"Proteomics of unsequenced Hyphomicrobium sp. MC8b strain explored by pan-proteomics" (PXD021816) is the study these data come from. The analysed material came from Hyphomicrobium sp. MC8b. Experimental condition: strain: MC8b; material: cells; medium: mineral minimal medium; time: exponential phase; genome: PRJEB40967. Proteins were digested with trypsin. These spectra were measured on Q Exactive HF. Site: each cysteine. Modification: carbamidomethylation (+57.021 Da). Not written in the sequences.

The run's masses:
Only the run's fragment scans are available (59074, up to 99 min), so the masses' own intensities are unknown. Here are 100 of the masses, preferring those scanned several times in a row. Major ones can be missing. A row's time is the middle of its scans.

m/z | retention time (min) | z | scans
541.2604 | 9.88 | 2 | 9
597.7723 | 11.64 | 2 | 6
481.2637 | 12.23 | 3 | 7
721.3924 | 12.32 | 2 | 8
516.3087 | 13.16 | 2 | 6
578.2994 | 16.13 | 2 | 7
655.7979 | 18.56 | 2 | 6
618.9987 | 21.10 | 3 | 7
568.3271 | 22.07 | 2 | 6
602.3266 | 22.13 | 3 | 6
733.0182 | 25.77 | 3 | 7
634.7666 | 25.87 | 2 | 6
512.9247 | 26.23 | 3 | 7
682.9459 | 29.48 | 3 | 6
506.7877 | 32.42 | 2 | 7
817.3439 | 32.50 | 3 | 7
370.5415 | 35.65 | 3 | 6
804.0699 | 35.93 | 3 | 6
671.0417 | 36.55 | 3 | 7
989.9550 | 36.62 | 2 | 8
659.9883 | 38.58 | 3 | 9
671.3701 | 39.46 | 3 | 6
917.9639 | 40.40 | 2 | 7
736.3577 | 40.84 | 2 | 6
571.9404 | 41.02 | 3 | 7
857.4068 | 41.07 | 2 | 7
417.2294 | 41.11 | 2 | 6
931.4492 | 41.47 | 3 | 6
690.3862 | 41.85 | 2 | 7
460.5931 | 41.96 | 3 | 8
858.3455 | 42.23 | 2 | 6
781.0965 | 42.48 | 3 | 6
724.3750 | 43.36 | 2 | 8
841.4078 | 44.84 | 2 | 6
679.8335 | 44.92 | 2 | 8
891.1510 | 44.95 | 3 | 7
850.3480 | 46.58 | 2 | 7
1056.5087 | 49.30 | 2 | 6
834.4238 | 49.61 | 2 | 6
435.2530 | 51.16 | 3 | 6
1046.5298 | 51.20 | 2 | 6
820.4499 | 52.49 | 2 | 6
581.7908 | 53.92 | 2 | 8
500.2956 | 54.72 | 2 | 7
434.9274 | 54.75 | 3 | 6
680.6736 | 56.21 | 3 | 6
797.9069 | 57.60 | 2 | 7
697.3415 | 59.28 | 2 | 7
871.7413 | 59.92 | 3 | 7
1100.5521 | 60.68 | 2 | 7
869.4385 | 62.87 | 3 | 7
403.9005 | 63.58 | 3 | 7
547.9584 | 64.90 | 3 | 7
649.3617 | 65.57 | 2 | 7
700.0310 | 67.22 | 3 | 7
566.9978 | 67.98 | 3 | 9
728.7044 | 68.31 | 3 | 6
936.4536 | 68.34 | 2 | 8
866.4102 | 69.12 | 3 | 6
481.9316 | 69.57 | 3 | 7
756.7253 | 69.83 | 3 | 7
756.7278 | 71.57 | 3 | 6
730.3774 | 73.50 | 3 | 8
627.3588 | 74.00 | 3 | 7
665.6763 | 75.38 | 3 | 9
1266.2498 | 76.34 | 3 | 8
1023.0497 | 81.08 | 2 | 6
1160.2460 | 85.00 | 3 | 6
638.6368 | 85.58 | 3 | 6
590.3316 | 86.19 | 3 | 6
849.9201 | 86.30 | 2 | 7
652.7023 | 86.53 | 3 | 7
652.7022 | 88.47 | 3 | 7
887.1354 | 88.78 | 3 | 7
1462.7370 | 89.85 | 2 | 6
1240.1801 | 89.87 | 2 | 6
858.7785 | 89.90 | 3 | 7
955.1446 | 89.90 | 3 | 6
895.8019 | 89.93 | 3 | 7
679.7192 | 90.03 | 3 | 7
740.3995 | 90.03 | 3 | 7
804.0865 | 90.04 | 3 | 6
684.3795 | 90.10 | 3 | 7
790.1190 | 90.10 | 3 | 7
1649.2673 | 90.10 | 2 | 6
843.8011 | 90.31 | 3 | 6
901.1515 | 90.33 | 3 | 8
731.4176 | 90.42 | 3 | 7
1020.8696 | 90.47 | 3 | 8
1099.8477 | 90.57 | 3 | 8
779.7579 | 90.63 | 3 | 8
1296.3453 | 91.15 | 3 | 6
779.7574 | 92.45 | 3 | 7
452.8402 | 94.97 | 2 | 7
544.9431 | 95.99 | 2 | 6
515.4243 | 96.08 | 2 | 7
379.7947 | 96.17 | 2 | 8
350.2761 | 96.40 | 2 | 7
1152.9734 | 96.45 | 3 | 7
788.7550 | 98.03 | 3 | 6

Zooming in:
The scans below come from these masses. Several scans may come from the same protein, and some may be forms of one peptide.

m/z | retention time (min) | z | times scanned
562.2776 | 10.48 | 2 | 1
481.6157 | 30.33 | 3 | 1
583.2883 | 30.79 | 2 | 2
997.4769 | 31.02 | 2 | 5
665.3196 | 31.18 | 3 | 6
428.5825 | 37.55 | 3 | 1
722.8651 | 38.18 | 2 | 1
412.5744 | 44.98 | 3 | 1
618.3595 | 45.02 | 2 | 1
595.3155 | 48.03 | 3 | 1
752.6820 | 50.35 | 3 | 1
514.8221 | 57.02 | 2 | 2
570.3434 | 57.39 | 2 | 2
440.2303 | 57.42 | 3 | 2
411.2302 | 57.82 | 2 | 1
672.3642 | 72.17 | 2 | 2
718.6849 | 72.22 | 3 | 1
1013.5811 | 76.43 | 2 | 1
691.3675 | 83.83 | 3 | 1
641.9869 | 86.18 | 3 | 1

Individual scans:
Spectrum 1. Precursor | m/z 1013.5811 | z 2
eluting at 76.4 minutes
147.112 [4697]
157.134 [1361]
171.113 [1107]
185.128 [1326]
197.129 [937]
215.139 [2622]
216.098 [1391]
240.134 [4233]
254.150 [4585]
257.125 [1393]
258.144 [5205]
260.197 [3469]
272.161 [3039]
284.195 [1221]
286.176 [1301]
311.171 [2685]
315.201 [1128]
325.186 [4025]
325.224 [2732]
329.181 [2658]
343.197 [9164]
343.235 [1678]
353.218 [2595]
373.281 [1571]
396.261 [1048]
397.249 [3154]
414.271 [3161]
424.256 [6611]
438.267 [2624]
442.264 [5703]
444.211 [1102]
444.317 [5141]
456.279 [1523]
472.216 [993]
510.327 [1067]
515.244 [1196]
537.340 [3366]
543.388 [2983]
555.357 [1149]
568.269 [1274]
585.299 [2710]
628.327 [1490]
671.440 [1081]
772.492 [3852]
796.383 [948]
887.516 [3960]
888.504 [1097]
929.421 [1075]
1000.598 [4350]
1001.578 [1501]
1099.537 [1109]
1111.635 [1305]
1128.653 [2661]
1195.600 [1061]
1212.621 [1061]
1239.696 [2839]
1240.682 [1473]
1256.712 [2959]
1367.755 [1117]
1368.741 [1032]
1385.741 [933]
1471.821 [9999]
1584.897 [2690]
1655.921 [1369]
Possible sequences: not identified

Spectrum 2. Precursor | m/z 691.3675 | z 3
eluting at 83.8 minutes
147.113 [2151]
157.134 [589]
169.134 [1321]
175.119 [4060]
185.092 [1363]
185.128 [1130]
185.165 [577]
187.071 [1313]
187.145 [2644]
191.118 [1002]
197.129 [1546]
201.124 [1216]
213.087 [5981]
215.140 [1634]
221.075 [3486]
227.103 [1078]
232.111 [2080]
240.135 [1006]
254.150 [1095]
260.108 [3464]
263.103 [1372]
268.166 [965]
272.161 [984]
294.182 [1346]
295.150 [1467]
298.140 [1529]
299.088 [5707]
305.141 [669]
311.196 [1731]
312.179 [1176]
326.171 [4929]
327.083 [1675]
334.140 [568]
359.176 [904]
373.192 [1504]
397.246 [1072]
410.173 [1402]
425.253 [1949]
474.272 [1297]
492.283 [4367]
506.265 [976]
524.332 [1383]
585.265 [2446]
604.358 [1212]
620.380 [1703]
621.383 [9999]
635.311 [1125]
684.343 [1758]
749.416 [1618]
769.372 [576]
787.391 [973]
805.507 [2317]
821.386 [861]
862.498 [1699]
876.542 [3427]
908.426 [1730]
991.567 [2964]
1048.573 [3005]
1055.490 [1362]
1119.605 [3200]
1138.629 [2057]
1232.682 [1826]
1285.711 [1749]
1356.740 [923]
Possible sequences:
1) LTGEDSLAFFDAIAPVIHR (near certain, 99%)
Protein: Methylenetetrahydrofolate--tRNA-(uracil-5-)-methyltransferase TrmFO (trmFO, A0A1I7NEB7, Hyphomicrobium facile)
Explained peaks: {"621.383": "y5", "175.119": "y1", "876.542": "y8", "991.567": "y9", "187.145": "a2", "805.507": "y7", "1138.629": "y10", "1285.711": "y11", "311.196": "y5++", "215.140": "b2", "197.129": "b2-H2O", "295.150": "y2-NH3", "410.173": "int FFD", "524.332": "y4", "604.358": "y5-NH3", "312.179": "y2", "254.150": "b3-H2O", "272.161": "b3", "787.391": "b8", "268.166": "int APV", "1356.740": "y12", "769.372": "b8-H2O", "334.140": "int FDA"}

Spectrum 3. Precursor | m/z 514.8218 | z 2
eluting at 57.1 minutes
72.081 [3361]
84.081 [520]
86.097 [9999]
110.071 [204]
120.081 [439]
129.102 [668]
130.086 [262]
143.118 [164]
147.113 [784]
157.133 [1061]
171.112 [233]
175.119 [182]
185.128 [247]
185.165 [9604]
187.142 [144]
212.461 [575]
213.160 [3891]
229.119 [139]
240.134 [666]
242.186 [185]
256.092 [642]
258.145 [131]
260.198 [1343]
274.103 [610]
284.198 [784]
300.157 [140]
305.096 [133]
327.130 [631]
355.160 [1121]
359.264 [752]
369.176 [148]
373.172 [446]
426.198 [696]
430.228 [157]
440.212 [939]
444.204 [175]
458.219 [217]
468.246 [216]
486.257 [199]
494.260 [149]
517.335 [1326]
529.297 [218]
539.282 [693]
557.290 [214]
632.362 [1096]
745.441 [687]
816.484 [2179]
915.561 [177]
Possible sequences:
1) LVAEVEKLK (near certain, 99%)
Protein: Acyl-CoA reductase (SAMN04488557_0195, A0A1I7MTY6, Hyphomicrobium facile)
Explained peaks: {"86.097": "imm. L/I", "185.165": "a2", "213.160": "b2", "72.081": "imm. V", "816.484": "y7", "260.198": "y2", "517.335": "y4", "284.198": "b3", "147.113": "y1", "745.441": "y6", "129.102": "y1-H2O", "240.134": "int EK-H2O", "84.081": "imm. K-NH3", "130.086": "y1-NH3", "171.112": "int VA", "486.257": "int EVEK", "242.186": "y2-H2O", "915.561": "y8", "143.118": "int VA-CO", "300.157": "int VAE", "229.119": "int EV", "258.145": "int EK"}

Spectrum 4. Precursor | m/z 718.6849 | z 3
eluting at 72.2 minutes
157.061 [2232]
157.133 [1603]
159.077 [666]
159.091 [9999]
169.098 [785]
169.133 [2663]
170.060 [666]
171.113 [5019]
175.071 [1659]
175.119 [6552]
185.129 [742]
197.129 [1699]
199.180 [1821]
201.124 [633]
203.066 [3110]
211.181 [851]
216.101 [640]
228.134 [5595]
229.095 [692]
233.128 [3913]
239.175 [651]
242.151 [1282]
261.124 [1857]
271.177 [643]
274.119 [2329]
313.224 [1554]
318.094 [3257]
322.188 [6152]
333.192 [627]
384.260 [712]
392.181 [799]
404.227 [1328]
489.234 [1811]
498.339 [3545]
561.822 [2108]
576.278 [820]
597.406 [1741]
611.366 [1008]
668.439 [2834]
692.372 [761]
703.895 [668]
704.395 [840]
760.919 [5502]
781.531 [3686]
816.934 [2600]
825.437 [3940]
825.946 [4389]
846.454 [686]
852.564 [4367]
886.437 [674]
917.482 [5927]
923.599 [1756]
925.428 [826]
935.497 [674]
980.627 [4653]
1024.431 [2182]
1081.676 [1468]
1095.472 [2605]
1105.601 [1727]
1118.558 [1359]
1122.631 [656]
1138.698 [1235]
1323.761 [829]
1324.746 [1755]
Possible sequences:
1) SDDWENNAVGLLHEELRR at M+1 (very likely, 90%)
Protein: Methylenetetrahydrofolate--tRNA-(uracil-5-)-methyltransferase TrmFO (trmFO, A0A1I7NEB7, Hyphomicrobium facile)
Explained peaks: {"159.091": "imm. W", "175.119": "y1", "228.134": "int AVG", "760.919": "y13++", "825.946": "y14++ iso1", "825.437": "y14++", "318.094": "b3", "203.066": "b2", "816.934": "y14-NH3++", "561.822": "y9++", "1105.601": "y9-NH3", "175.071": "a2", "704.395": "y12++ iso1", "935.497": "y7-NH3", "703.895": "y12++", "1122.631": "y9"}

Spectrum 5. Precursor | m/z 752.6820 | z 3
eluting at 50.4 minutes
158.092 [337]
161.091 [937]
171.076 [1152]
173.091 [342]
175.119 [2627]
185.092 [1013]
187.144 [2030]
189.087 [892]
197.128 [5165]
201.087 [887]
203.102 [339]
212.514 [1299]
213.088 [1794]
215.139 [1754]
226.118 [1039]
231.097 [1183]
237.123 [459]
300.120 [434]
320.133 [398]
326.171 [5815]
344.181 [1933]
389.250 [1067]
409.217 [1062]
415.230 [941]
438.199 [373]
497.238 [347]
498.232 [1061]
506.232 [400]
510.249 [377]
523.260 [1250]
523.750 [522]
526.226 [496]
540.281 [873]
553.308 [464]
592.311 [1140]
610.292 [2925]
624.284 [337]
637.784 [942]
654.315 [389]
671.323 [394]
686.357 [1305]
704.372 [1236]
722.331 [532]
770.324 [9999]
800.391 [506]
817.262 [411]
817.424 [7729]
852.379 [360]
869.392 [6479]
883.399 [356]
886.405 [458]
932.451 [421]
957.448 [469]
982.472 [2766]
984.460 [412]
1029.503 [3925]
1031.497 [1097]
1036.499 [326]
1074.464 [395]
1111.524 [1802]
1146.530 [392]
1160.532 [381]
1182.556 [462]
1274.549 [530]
Possible sequences:
1) STEAHKTDGFAELVCSNSFR (near certain, 99%)
Protein: Methylenetetrahydrofolate--tRNA-(uracil-5-)-methyltransferase TrmFO (trmFO, A0A1I7NEB7, Hyphomicrobium facile)
Explained peaks: {"770.324": "y6", "869.392": "y7", "610.292": "y5", "982.472": "y8", "175.119": "y1", "1111.524": "y9", "213.088": "int TE-H2O", "523.260": "y4", "231.097": "int TE", "171.076": "b2-H2O", "409.217": "y3", "498.232": "a5", "637.784": "b12++", "161.091": "a2", "189.087": "b2", "201.087": "int EA", "1274.549": "b12", "526.226": "b5", "1182.556": "y10", "300.120": "b3-H2O", "506.232": "y4-NH3", "654.315": "b6", "852.379": "b8-H2O", "173.091": "int EA-CO", "203.102": "int TE-CO", "158.092": "y1-NH3"}

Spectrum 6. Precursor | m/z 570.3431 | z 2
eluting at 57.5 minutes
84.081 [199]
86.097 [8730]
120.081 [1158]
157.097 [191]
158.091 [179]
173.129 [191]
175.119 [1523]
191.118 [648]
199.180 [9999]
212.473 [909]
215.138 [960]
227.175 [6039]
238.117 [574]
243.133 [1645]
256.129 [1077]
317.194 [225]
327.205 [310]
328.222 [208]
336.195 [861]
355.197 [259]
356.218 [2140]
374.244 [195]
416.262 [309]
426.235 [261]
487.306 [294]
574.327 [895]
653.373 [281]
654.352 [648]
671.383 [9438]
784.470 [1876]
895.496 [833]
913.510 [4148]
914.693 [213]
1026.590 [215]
Possible sequences:
1) IIELPSAVAAR (near certain, 99%)
Explained peaks: {"199.180": "a2", "671.383": "y7", "86.097": "imm. L/I", "227.175": "b2", "913.510": "y9", "356.218": "b3", "784.470": "y8", "243.133": "int IE", "175.119": "y1", "256.129": "int PSA", "215.138": "int IE-CO", "574.327": "y6", "336.195": "y7++", "895.496": "y9-H2O", "654.352": "y7-NH3", "238.117": "int PSA-H2O", "416.262": "y4", "653.373": "y7-H2O", "426.235": "int PSAVA", "355.197": "int PSAV", "317.194": "y3", "1026.590": "y10", "328.222": "a3", "158.091": "y1-NH3"}

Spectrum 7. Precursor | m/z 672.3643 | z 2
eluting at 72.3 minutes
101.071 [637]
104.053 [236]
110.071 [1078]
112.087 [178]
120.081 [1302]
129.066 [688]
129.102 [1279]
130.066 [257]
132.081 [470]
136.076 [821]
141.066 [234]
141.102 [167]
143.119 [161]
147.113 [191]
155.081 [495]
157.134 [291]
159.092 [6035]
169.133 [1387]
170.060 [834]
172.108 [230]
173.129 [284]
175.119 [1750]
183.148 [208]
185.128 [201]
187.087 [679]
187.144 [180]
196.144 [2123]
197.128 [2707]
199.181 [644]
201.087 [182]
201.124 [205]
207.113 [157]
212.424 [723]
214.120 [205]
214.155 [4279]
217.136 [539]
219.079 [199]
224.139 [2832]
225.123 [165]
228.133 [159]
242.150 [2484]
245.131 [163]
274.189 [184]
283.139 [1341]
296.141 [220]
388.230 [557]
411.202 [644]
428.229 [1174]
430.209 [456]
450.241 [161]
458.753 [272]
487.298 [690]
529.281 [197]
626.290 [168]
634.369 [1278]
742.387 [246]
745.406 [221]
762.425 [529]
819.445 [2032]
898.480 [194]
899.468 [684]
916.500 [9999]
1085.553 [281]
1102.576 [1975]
Possible sequences:
1) QLWPGQFVNVR (near certain, 99%)
Protein: Membrane fusion protein, multidrug efflux system (SAMN04488557_1946, A0A1I7NFC2, Hyphomicrobium facile)
Explained peaks: {"916.500": "y8", "159.092": "imm. W", "214.155": "a2", "224.139": "b2-H2O", "242.150": "b2", "819.445": "y7", "1102.576": "y9", "175.119": "y1", "283.139": "int PGQ", "120.081": "imm. F", "634.369": "y5", "428.229": "b3", "487.298": "y4", "899.468": "y8-NH3", "411.202": "b3-NH3", "101.071": "a1", "388.230": "y3", "762.425": "y6", "155.081": "int PG", "430.209": "int PGQF", "1085.553": "y9-NH3", "458.753": "y8++", "745.406": "y6-NH3", "214.120": "int VN", "529.281": "int PGQFV", "274.189": "y2", "112.087": "imm. R-NH3", "225.123": "b2-NH3", "450.241": "y8-NH3++"}

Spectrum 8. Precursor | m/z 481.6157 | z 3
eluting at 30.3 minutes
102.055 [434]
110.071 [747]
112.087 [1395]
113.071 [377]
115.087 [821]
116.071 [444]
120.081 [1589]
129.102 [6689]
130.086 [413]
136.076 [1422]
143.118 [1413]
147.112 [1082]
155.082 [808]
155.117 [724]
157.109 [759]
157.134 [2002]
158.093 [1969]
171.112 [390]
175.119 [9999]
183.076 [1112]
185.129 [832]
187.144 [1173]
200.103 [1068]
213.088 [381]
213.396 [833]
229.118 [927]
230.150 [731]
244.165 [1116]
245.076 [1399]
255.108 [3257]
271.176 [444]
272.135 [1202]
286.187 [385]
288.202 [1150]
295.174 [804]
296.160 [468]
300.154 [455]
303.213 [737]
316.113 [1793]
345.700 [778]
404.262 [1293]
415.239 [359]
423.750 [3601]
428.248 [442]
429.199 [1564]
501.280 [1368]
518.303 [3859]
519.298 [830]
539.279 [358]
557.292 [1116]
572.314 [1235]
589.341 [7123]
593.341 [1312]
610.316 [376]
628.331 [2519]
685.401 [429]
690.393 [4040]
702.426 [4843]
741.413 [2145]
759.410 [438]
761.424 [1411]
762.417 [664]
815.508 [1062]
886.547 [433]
Possible sequences:
1) KALDEALLANTKR (near certain, 99%)
Protein: Membrane fusion protein, multidrug efflux system (SAMN04488557_1946, A0A1I7NFC2, Hyphomicrobium facile)
Explained peaks: {"175.119": "y1", "589.341": "y5", "702.426": "y6", "518.303": "y4", "628.331": "b6", "741.413": "b7", "157.134": "int AL-CO", "158.093": "y1-NH3", "316.113": "int DEA", "429.199": "int ALDE", "245.076": "int DE", "112.087": "imm. R-NH3", "501.280": "y4-NH3", "404.262": "y3", "572.314": "y5-NH3", "557.292": "b5", "815.508": "y7", "229.118": "int LD", "185.129": "int AL", "295.174": "y5++", "157.109": "y1-H2O", "303.213": "y2", "230.150": "int TK", "300.154": "int ALD", "428.248": "b4", "102.055": "imm. E", "886.547": "y8", "685.401": "y6-NH3", "286.187": "y2-NH3", "610.316": "b6-H2O", "415.239": "y11+++", "539.279": "b5-H2O"}

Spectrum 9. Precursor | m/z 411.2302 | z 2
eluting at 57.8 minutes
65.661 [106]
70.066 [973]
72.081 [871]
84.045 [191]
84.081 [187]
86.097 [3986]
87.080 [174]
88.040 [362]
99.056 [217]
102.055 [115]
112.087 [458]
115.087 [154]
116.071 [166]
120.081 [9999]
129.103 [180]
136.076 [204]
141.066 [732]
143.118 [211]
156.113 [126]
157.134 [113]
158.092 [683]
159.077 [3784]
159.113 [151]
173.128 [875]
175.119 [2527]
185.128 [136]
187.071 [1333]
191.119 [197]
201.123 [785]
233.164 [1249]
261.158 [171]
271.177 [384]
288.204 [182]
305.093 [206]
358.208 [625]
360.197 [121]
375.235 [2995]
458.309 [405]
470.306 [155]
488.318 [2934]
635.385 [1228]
Possible sequences:
1) DAFISLR (near certain, 99%)
Protein: Porphobilinogen deaminase (hemC, A0A1I7NTV0, Hyphomicrobium facile)
Explained peaks: {"120.081": "imm. F", "86.097": "imm. L/I", "159.077": "a2", "375.235": "y3", "488.318": "y4", "175.119": "y1", "187.071": "b2", "233.164": "int FI-CO", "635.385": "y5", "173.128": "int IS-CO", "201.123": "int IS", "158.092": "y1-NH3", "358.208": "y3-NH3", "112.087": "imm. R-NH3", "271.177": "y2-NH3", "88.040": "a1", "288.204": "y2", "261.158": "int FI", "470.306": "y4-H2O"}

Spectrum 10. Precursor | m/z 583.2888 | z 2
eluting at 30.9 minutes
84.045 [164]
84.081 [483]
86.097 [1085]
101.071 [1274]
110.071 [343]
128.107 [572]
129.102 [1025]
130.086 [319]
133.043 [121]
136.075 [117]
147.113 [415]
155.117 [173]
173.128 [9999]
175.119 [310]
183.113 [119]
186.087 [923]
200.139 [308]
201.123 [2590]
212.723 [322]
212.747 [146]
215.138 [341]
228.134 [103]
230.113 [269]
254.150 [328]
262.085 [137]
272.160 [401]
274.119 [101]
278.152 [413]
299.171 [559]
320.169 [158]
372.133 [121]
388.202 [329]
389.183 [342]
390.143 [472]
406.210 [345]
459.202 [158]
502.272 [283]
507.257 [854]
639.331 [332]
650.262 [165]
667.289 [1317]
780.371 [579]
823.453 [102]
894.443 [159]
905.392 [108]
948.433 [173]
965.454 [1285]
Possible sequences:
1) TVANICTQMK (near certain, 99%)
Protein: DNA-binding response regulator, NarL/FixJ family, contains REC and HTH domains (SAMN04488557_1670, A0A1I7NDJ8, Hyphomicrobium facile)
Explained peaks: {"173.128": "a2", "201.123": "b2", "667.289": "y5", "965.454": "y8", "101.071": "imm. Q", "86.097": "imm. L/I", "129.102": "y1-H2O", "186.087": "int AN", "507.257": "y4", "780.371": "y6", "299.171": "int ANI", "84.081": "imm. K-NH3", "390.143": "int CTQ", "147.113": "y1", "278.152": "y2", "272.160": "b3", "406.210": "y3", "389.183": "y3-NH3", "388.202": "y3-H2O", "254.150": "b3-H2O", "130.086": "y1-NH3", "200.139": "int NI-CO", "230.113": "int TQ", "948.433": "y8-NH3", "650.262": "y5-NH3", "84.045": "imm. Q-NH3", "459.202": "int ANIC", "262.085": "int CT", "372.133": "int CTQ-H2O", "133.043": "imm. C(cam)", "183.113": "b2-H2O", "228.134": "int NI", "274.119": "int IC"}

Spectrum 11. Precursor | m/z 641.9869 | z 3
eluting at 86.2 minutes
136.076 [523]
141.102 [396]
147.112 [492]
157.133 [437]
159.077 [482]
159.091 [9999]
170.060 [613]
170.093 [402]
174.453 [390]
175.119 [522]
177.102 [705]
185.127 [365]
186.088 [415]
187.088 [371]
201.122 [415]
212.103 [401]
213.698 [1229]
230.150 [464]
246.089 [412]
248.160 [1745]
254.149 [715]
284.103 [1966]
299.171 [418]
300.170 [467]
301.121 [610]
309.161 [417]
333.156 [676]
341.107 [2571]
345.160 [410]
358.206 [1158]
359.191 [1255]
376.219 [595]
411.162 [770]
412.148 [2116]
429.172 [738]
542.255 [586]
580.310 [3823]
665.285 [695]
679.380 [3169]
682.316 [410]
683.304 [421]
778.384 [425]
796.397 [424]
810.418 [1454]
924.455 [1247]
Possible sequences:
1) QDNALGTLWNMVGFQTK at M+1 (near certain, 99%)
Protein: Methylenetetrahydrofolate--tRNA-(uracil-5-)-methyltransferase TrmFO (trmFO, A0A1I7NEB7, Hyphomicrobium facile)
Explained peaks: {"159.091": "imm. W", "580.310": "y5", "679.380": "y6", "341.107": "b3-NH3", "412.148": "b4-NH3", "248.160": "y2", "810.418": "y7", "359.191": "y3-NH3", "924.455": "y8", "358.206": "y3-H2O", "411.162": "b4-H2O", "429.172": "b4", "333.156": "int GFQ", "376.219": "y3", "542.255": "b5", "147.112": "y1", "159.077": "int GT", "300.170": "int LW", "230.150": "y2-H2O", "157.133": "int AL-CO", "683.304": "b7-NH3", "299.171": "int NAL", "186.088": "int NA", "246.089": "int NM", "345.160": "int NMV", "682.316": "b7-H2O", "185.127": "int AL"}

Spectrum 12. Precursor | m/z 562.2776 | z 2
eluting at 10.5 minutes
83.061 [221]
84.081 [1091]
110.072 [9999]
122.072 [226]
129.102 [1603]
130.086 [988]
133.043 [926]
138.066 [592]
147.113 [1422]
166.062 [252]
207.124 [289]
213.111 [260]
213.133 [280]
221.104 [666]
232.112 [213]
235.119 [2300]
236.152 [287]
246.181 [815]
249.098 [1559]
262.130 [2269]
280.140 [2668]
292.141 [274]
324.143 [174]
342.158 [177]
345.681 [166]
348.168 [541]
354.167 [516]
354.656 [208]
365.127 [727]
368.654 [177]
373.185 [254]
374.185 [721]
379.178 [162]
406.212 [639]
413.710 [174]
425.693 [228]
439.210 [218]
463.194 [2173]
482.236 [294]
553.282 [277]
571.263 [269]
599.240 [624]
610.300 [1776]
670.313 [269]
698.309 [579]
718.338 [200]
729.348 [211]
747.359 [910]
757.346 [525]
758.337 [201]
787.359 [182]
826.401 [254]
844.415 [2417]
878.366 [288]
Possible sequences:
1) [+42.0106]-M[+15.9949]LSINTCVK (long shot, 25%)
Protein: Uncharacterized protein (HYPDE_41163, N0BHI2, Hyphomicrobium denitrificans), if the peptide is right
Explained peaks: {"129.102": "y1-H2O", "147.113": "y1", "84.081": "imm. K-NH3", "130.086": "y1-NH3", "133.043": "imm. C(cam)", "246.181": "y2", "406.212": "y3", "878.366": "b7", "553.282": "p-H2O++", "718.338": "b6"}

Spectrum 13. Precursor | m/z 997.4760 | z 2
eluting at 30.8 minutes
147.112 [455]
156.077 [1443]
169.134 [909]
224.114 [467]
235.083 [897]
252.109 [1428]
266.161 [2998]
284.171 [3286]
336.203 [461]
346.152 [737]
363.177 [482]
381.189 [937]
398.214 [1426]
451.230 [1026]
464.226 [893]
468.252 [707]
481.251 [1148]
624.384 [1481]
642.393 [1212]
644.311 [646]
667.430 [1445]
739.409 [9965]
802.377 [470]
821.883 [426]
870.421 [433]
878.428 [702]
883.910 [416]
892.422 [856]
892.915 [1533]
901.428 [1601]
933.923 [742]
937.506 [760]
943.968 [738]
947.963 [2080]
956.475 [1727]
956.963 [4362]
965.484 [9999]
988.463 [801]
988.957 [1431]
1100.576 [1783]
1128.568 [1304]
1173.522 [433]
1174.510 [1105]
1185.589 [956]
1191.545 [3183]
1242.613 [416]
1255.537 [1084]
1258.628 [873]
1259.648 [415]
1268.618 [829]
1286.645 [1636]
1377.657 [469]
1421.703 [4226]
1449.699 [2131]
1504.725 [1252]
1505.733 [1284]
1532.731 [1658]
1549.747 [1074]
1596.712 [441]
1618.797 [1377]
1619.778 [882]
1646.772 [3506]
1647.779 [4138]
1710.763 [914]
Possible sequences:
1) TGLPVRDPEYGTRMDHK + a sodium ion in place of a proton (+21.982 Da) (site open) (toss-up, 40%)
Explained peaks: {"739.409": "b7", "284.171": "y2", "266.161": "y2-H2O", "1100.576": "a10", "1286.645": "b12", "624.384": "b6", "988.957": "p-NH3++", "1128.568": "b10", "1255.537": "y10", "1185.589": "b11", "1268.618": "b12-H2O", "147.112": "y1"}

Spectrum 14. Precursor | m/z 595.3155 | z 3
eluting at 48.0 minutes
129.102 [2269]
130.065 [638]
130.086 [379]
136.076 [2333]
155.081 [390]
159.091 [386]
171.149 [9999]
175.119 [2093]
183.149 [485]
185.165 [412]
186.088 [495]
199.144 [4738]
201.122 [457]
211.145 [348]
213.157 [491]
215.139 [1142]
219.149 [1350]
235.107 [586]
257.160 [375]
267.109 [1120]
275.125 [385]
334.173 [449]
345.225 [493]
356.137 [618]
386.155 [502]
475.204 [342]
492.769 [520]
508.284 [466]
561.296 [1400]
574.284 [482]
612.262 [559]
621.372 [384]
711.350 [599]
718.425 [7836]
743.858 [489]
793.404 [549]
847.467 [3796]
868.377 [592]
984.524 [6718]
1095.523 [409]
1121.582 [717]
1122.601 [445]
Possible sequences:
1) VVVFSMHHEPIYAVR (near certain, 99%)
Protein: DNA-binding response regulator, NarL/FixJ family, contains REC and HTH domains (SAMN04488557_1670, A0A1I7NDJ8, Hyphomicrobium facile)
Explained peaks: {"171.149": "a2", "718.425": "y6", "984.524": "y8", "199.144": "b2", "847.467": "y7", "136.076": "imm. Y", "175.119": "y1", "561.296": "y9++", "267.109": "int HE", "1121.582": "y9", "356.137": "int SMH", "711.350": "b12-H2O++", "235.107": "int FS", "793.404": "y13++", "492.769": "y8++", "345.225": "y3", "183.149": "int PI-CO", "508.284": "y4", "334.173": "int VFS", "275.125": "int HH", "621.372": "y5", "257.160": "y2-NH3", "211.145": "int PI"}

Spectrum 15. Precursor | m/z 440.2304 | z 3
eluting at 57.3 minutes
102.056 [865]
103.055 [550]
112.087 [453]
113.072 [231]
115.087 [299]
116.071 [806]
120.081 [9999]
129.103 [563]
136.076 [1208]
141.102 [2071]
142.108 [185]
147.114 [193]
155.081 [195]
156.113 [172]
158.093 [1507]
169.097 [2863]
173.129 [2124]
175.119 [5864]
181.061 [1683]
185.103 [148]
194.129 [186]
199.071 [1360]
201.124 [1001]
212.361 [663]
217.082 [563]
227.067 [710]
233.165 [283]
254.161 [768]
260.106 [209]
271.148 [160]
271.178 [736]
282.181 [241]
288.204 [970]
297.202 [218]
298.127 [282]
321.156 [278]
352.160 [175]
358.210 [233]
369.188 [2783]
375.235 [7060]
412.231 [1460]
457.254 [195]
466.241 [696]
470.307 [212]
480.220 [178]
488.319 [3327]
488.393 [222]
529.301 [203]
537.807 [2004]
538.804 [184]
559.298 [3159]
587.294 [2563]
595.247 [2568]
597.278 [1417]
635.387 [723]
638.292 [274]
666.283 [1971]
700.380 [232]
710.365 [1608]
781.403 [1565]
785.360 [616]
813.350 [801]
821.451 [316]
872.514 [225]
Compared with scan 9, the neutral mass is about 497.22 Da heavier. The peaks in common include scan 9's y1, y2, y3, y4 and y5.
Possible sequences:
1) EDPRDAFISLR (near certain, 99%)
Protein: Porphobilinogen deaminase (hemC, A0A1I7NTV0, Hyphomicrobium facile)
Explained peaks: {"120.081": "imm. F", "375.235": "y3", "175.119": "y1", "488.319": "y4", "369.188": "int DPR", "595.247": "b5-H2O", "587.294": "int PRDAF", "173.129": "int IS-CO", "537.807": "y9++", "666.283": "b6-H2O", "158.093": "y1-NH3", "201.124": "int IS", "288.204": "y2", "102.056": "a1", "813.350": "b7-H2O", "254.161": "int PR", "271.178": "y2-NH3", "635.387": "y5", "227.067": "b2-H2O", "217.082": "a2", "112.087": "imm. R-NH3", "821.451": "y7", "298.127": "b5-H2O++", "358.210": "y3-NH3", "700.380": "int PRDAFI", "470.307": "y4-H2O", "480.220": "b4-H2O"}

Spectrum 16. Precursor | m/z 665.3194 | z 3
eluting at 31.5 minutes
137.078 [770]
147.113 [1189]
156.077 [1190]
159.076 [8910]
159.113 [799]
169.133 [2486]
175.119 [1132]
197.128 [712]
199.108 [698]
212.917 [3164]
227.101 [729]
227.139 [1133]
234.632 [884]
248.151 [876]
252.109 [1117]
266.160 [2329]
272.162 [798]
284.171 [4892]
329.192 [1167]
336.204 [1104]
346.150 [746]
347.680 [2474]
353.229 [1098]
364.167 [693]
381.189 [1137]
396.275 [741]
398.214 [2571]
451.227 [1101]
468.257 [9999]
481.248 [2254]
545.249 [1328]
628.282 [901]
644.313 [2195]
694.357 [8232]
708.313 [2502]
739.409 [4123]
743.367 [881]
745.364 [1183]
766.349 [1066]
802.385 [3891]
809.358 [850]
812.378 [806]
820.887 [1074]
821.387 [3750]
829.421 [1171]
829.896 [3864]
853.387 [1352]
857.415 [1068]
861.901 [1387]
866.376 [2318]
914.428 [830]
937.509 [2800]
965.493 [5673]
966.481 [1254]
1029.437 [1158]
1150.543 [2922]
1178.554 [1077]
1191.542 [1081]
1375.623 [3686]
Possible sequences:
1) TGLPVRDPEYGTRMDHK plus a sodium ion in place of a proton (+21.982 Da), site not determined (very likely, 90%)
Explained peaks: {"468.257": "int PVRD", "159.076": "b2", "965.493": "b9", "284.171": "y2", "739.409": "b7", "937.509": "a9", "708.313": "y5", "266.160": "y2-H2O", "866.376": "y7", "861.901": "y14++", "853.387": "y14-NH3++", "147.113": "y1", "1029.437": "y8", "353.229": "int PVR", "628.282": "y10++", "809.358": "y6", "272.162": "b3", "346.150": "y5-NH3++"}

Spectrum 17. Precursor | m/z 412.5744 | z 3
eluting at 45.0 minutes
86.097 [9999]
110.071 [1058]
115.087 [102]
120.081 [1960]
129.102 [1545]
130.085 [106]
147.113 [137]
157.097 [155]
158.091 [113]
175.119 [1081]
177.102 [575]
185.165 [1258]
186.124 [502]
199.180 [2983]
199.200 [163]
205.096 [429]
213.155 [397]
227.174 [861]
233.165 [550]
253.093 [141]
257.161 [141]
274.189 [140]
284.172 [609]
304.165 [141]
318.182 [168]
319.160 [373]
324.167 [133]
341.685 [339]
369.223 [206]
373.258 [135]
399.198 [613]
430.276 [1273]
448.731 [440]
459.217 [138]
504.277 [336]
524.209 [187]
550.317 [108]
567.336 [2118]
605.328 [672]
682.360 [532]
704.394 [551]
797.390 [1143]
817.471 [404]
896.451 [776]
Possible sequences:
1) ILIVDDHGVVR (near certain, 99%)
Protein: DNA-binding response regulator, NarL/FixJ family, contains REC and HTH domains (SAMN04488557_1670, A0A1I7NDJ8, Hyphomicrobium facile)
Explained peaks: {"86.097": "imm. L/I", "199.180": "a2", "567.336": "y5", "129.102": "int GV-CO", "430.276": "y4", "797.390": "y7", "175.119": "y1", "110.071": "imm. H", "227.174": "b2", "896.451": "y8", "399.198": "y7++", "284.172": "y5++", "682.360": "y6", "448.731": "y8++", "341.685": "y6++", "157.097": "int GV", "253.093": "int DH", "257.161": "y2-NH3", "274.189": "y2", "373.258": "y3", "158.091": "y1-NH3", "550.317": "y5-NH3"}

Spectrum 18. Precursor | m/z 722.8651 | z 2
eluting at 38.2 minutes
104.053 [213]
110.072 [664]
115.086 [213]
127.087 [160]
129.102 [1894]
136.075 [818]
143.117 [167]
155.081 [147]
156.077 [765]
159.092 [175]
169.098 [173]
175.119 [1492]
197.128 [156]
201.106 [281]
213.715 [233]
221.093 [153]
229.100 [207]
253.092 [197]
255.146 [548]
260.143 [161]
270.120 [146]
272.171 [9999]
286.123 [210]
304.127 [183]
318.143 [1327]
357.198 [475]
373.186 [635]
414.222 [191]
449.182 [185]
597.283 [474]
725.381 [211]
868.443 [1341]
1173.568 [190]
Possible sequences:
1) YGPMKPVGLDDPR (toss-up, 45%)
2) FGPM[+15.9949]KPVGLDDPR (long shot, 5%)
The fragments do not clearly separate these candidates.
Protein: a variant or close relative of Methylenetetrahydrofolate--tRNA-(uracil-5-)-methyltransferase TrmFO (trmFO, A0A1I7NEB7, Hyphomicrobium facile), if the peptide is right
Explained peaks (top candidate): {"272.171": "y2", "175.119": "y1", "868.443": "y8", "318.143": "b3", "136.075": "imm. Y", "255.146": "y2-NH3", "357.198": "int PMK", "597.283": "int PVGLDD", "201.106": "int PM-CO", "104.053": "imm. M", "286.123": "int GPM", "229.100": "int PM", "1173.568": "b11", "449.182": "b4", "260.143": "int MK", "127.087": "int GP-CO", "197.128": "int PV", "221.093": "b2", "155.081": "int GP"}

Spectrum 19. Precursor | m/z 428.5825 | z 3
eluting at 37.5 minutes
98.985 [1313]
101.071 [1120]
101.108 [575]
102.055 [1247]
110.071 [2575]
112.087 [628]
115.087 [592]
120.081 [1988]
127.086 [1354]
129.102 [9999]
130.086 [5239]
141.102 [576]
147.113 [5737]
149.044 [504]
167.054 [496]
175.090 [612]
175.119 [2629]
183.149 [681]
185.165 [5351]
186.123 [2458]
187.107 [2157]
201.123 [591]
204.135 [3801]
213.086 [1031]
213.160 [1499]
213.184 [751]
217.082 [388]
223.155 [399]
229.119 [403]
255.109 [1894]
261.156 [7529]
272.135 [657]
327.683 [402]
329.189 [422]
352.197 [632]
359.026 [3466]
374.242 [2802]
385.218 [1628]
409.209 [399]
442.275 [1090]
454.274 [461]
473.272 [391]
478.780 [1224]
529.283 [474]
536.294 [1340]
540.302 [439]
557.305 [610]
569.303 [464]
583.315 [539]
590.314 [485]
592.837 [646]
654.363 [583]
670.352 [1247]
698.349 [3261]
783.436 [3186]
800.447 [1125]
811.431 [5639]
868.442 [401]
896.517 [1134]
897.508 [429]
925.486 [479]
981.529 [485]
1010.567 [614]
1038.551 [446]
Possible sequences:
1) VLDRPLSE[+14.0157]VGGK (likely, 65%)
Protein: Porphobilinogen deaminase (hemC, A0A1I7NTV0, Hyphomicrobium facile), if the peptide is right
Explained peaks: {"129.102": "y1-H2O", "261.156": "y3", "147.113": "y1", "185.165": "a2", "130.086": "y1-NH3", "204.135": "y2", "186.123": "y2-H2O", "187.107": "y2-NH3", "385.218": "int LDR", "213.160": "b2", "536.294": "y10++", "478.780": "y9++", "800.447": "y8", "592.837": "y11++", "112.087": "imm. R-NH3", "101.108": "imm. K", "590.314": "y6", "454.274": "int RPLS", "540.302": "int PLSE[+14.0157]V"}

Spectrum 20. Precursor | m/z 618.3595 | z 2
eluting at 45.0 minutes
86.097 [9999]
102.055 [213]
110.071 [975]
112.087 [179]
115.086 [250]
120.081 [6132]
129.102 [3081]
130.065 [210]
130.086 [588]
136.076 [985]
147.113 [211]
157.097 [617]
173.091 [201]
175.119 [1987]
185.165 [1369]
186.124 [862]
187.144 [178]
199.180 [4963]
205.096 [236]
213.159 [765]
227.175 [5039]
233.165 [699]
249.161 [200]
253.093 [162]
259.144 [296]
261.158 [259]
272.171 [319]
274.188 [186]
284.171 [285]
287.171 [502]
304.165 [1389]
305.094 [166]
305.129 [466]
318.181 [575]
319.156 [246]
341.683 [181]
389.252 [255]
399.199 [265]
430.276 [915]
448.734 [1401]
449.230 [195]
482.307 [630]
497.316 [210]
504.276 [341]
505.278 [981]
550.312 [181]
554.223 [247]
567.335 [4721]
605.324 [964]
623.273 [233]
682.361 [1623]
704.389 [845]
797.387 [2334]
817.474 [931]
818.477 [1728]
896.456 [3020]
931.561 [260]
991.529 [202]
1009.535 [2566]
The same neutral mass as scan 17, in a different charge state and at about the same time. Recurring here: that scan's y5, y5++, y6, y6++, y7, y7++, y8 and y8++.
Possible sequences:
1) ILIVDDHGVVR (near certain, 99%)
Protein: DNA-binding response regulator, NarL/FixJ family, contains REC and HTH domains (SAMN04488557_1670, A0A1I7NDJ8, Hyphomicrobium facile)
Explained peaks: {"86.097": "imm. L/I", "227.175": "b2", "199.180": "a2", "567.335": "y5", "129.102": "int GV-CO", "896.456": "y8", "1009.535": "y9", "797.387": "y7", "175.119": "y1", "682.361": "y6", "448.734": "y8++", "185.165": "int IV-CO", "505.278": "y9++", "110.071": "imm. H", "430.276": "y4", "213.159": "int IV", "157.097": "int GV", "284.171": "y5++", "399.199": "y7++", "991.529": "y9-H2O", "274.188": "y2", "550.312": "y5-NH3", "341.683": "y6++", "112.087": "imm. R-NH3", "253.093": "int DH"}

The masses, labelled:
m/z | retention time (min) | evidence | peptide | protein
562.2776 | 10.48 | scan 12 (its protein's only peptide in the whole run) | [+42.0106]-M[+15.9949]LSINTCVK (only a guess) | Uncharacterized protein (N0BHI2), if the peptide is right (rests on one peptide)
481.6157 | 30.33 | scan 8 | KALDEALLANTKR | Membrane fusion protein, multidrug efflux system (A0A1I7NFC2)
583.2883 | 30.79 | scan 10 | TVANICTQMK | DNA-binding response regulator, NarL/FixJ family, contains REC and HTH domains (A0A1I7NDJ8)
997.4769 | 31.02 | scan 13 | TGLPVRDPEYGTRMDHK with a sodium ion in place of a proton (+21.982 Da); the site is not settled (only a guess) | -
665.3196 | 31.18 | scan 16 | TGLPVRDPEYGTRMDHK + a sodium ion in place of a proton (+21.982 Da) (site open) | -
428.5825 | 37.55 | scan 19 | VLDRPLSE[+14.0157]VGGK (uncertain) | hemC, if the peptide is right
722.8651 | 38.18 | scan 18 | YGPMKPVGLDDPR (only a guess) | a variant or close relative of trmFO, if the peptide is right
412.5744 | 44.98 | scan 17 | ILIVDDHGVVR | DNA-binding response regulator, NarL/FixJ family, contains REC and HTH domains (A0A1I7NDJ8)
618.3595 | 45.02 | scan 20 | ILIVDDHGVVR | DNA-binding response regulator, NarL/FixJ family, contains REC and HTH domains (A0A1I7NDJ8)
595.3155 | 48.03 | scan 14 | VVVFSMHHEPIYAVR | DNA-binding response regulator, NarL/FixJ family, contains REC and HTH domains (A0A1I7NDJ8)
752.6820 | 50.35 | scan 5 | STEAHKTDGFAELVCSNSFR | trmFO
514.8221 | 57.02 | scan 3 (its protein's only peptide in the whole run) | LVAEVEKLK | Acyl-CoA reductase (A0A1I7MTY6) (rests on one peptide)
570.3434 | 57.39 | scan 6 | IIELPSAVAAR | -
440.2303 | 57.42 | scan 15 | EDPRDAFISLR | hemC
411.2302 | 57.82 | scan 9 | DAFISLR | hemC
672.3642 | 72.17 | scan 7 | QLWPGQFVNVR | Membrane fusion protein, multidrug efflux system (A0A1I7NFC2)
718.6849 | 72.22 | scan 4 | SDDWENNAVGLLHEELRR at M+1 | trmFO
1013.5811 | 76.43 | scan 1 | not assigned | -
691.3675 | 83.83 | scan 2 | LTGEDSLAFFDAIAPVIHR | trmFO
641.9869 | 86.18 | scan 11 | QDNALGTLWNMVGFQTK at M+1 | trmFO

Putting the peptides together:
- Scans 2, 4, 5 and 11: 4 peptides of Methylenetetrahydrofolate--tRNA-(uracil-5-)-methyltransferase TrmFO (trmFO, A0A1I7NEB7, Hyphomicrobium facile). These scans cover residues 42-79, 157-175 and 280-296 of its 477 residues. Scan 18 may belong here too.
- Scans 7 and 8: 2 peptides of Membrane fusion protein, multidrug efflux system (SAMN04488557_1946, A0A1I7NFC2, Hyphomicrobium facile). These scans cover residues 112-124 and 278-288 of its 445 residues.
- Scans 9 and 15: 2 peptides of Porphobilinogen deaminase (hemC, A0A1I7NTV0, Hyphomicrobium facile). These scans cover residues 104-114 of its 310 residues. Scan 19 may belong here too.
- Scans 10, 14, 17 and 20: 3 peptides of DNA-binding response regulator, NarL/FixJ family, contains REC and HTH domains (SAMN04488557_1670, A0A1I7NDJ8, Hyphomicrobium facile). These scans cover residues 3-13, 76-90 and 175-184 of its 205 residues.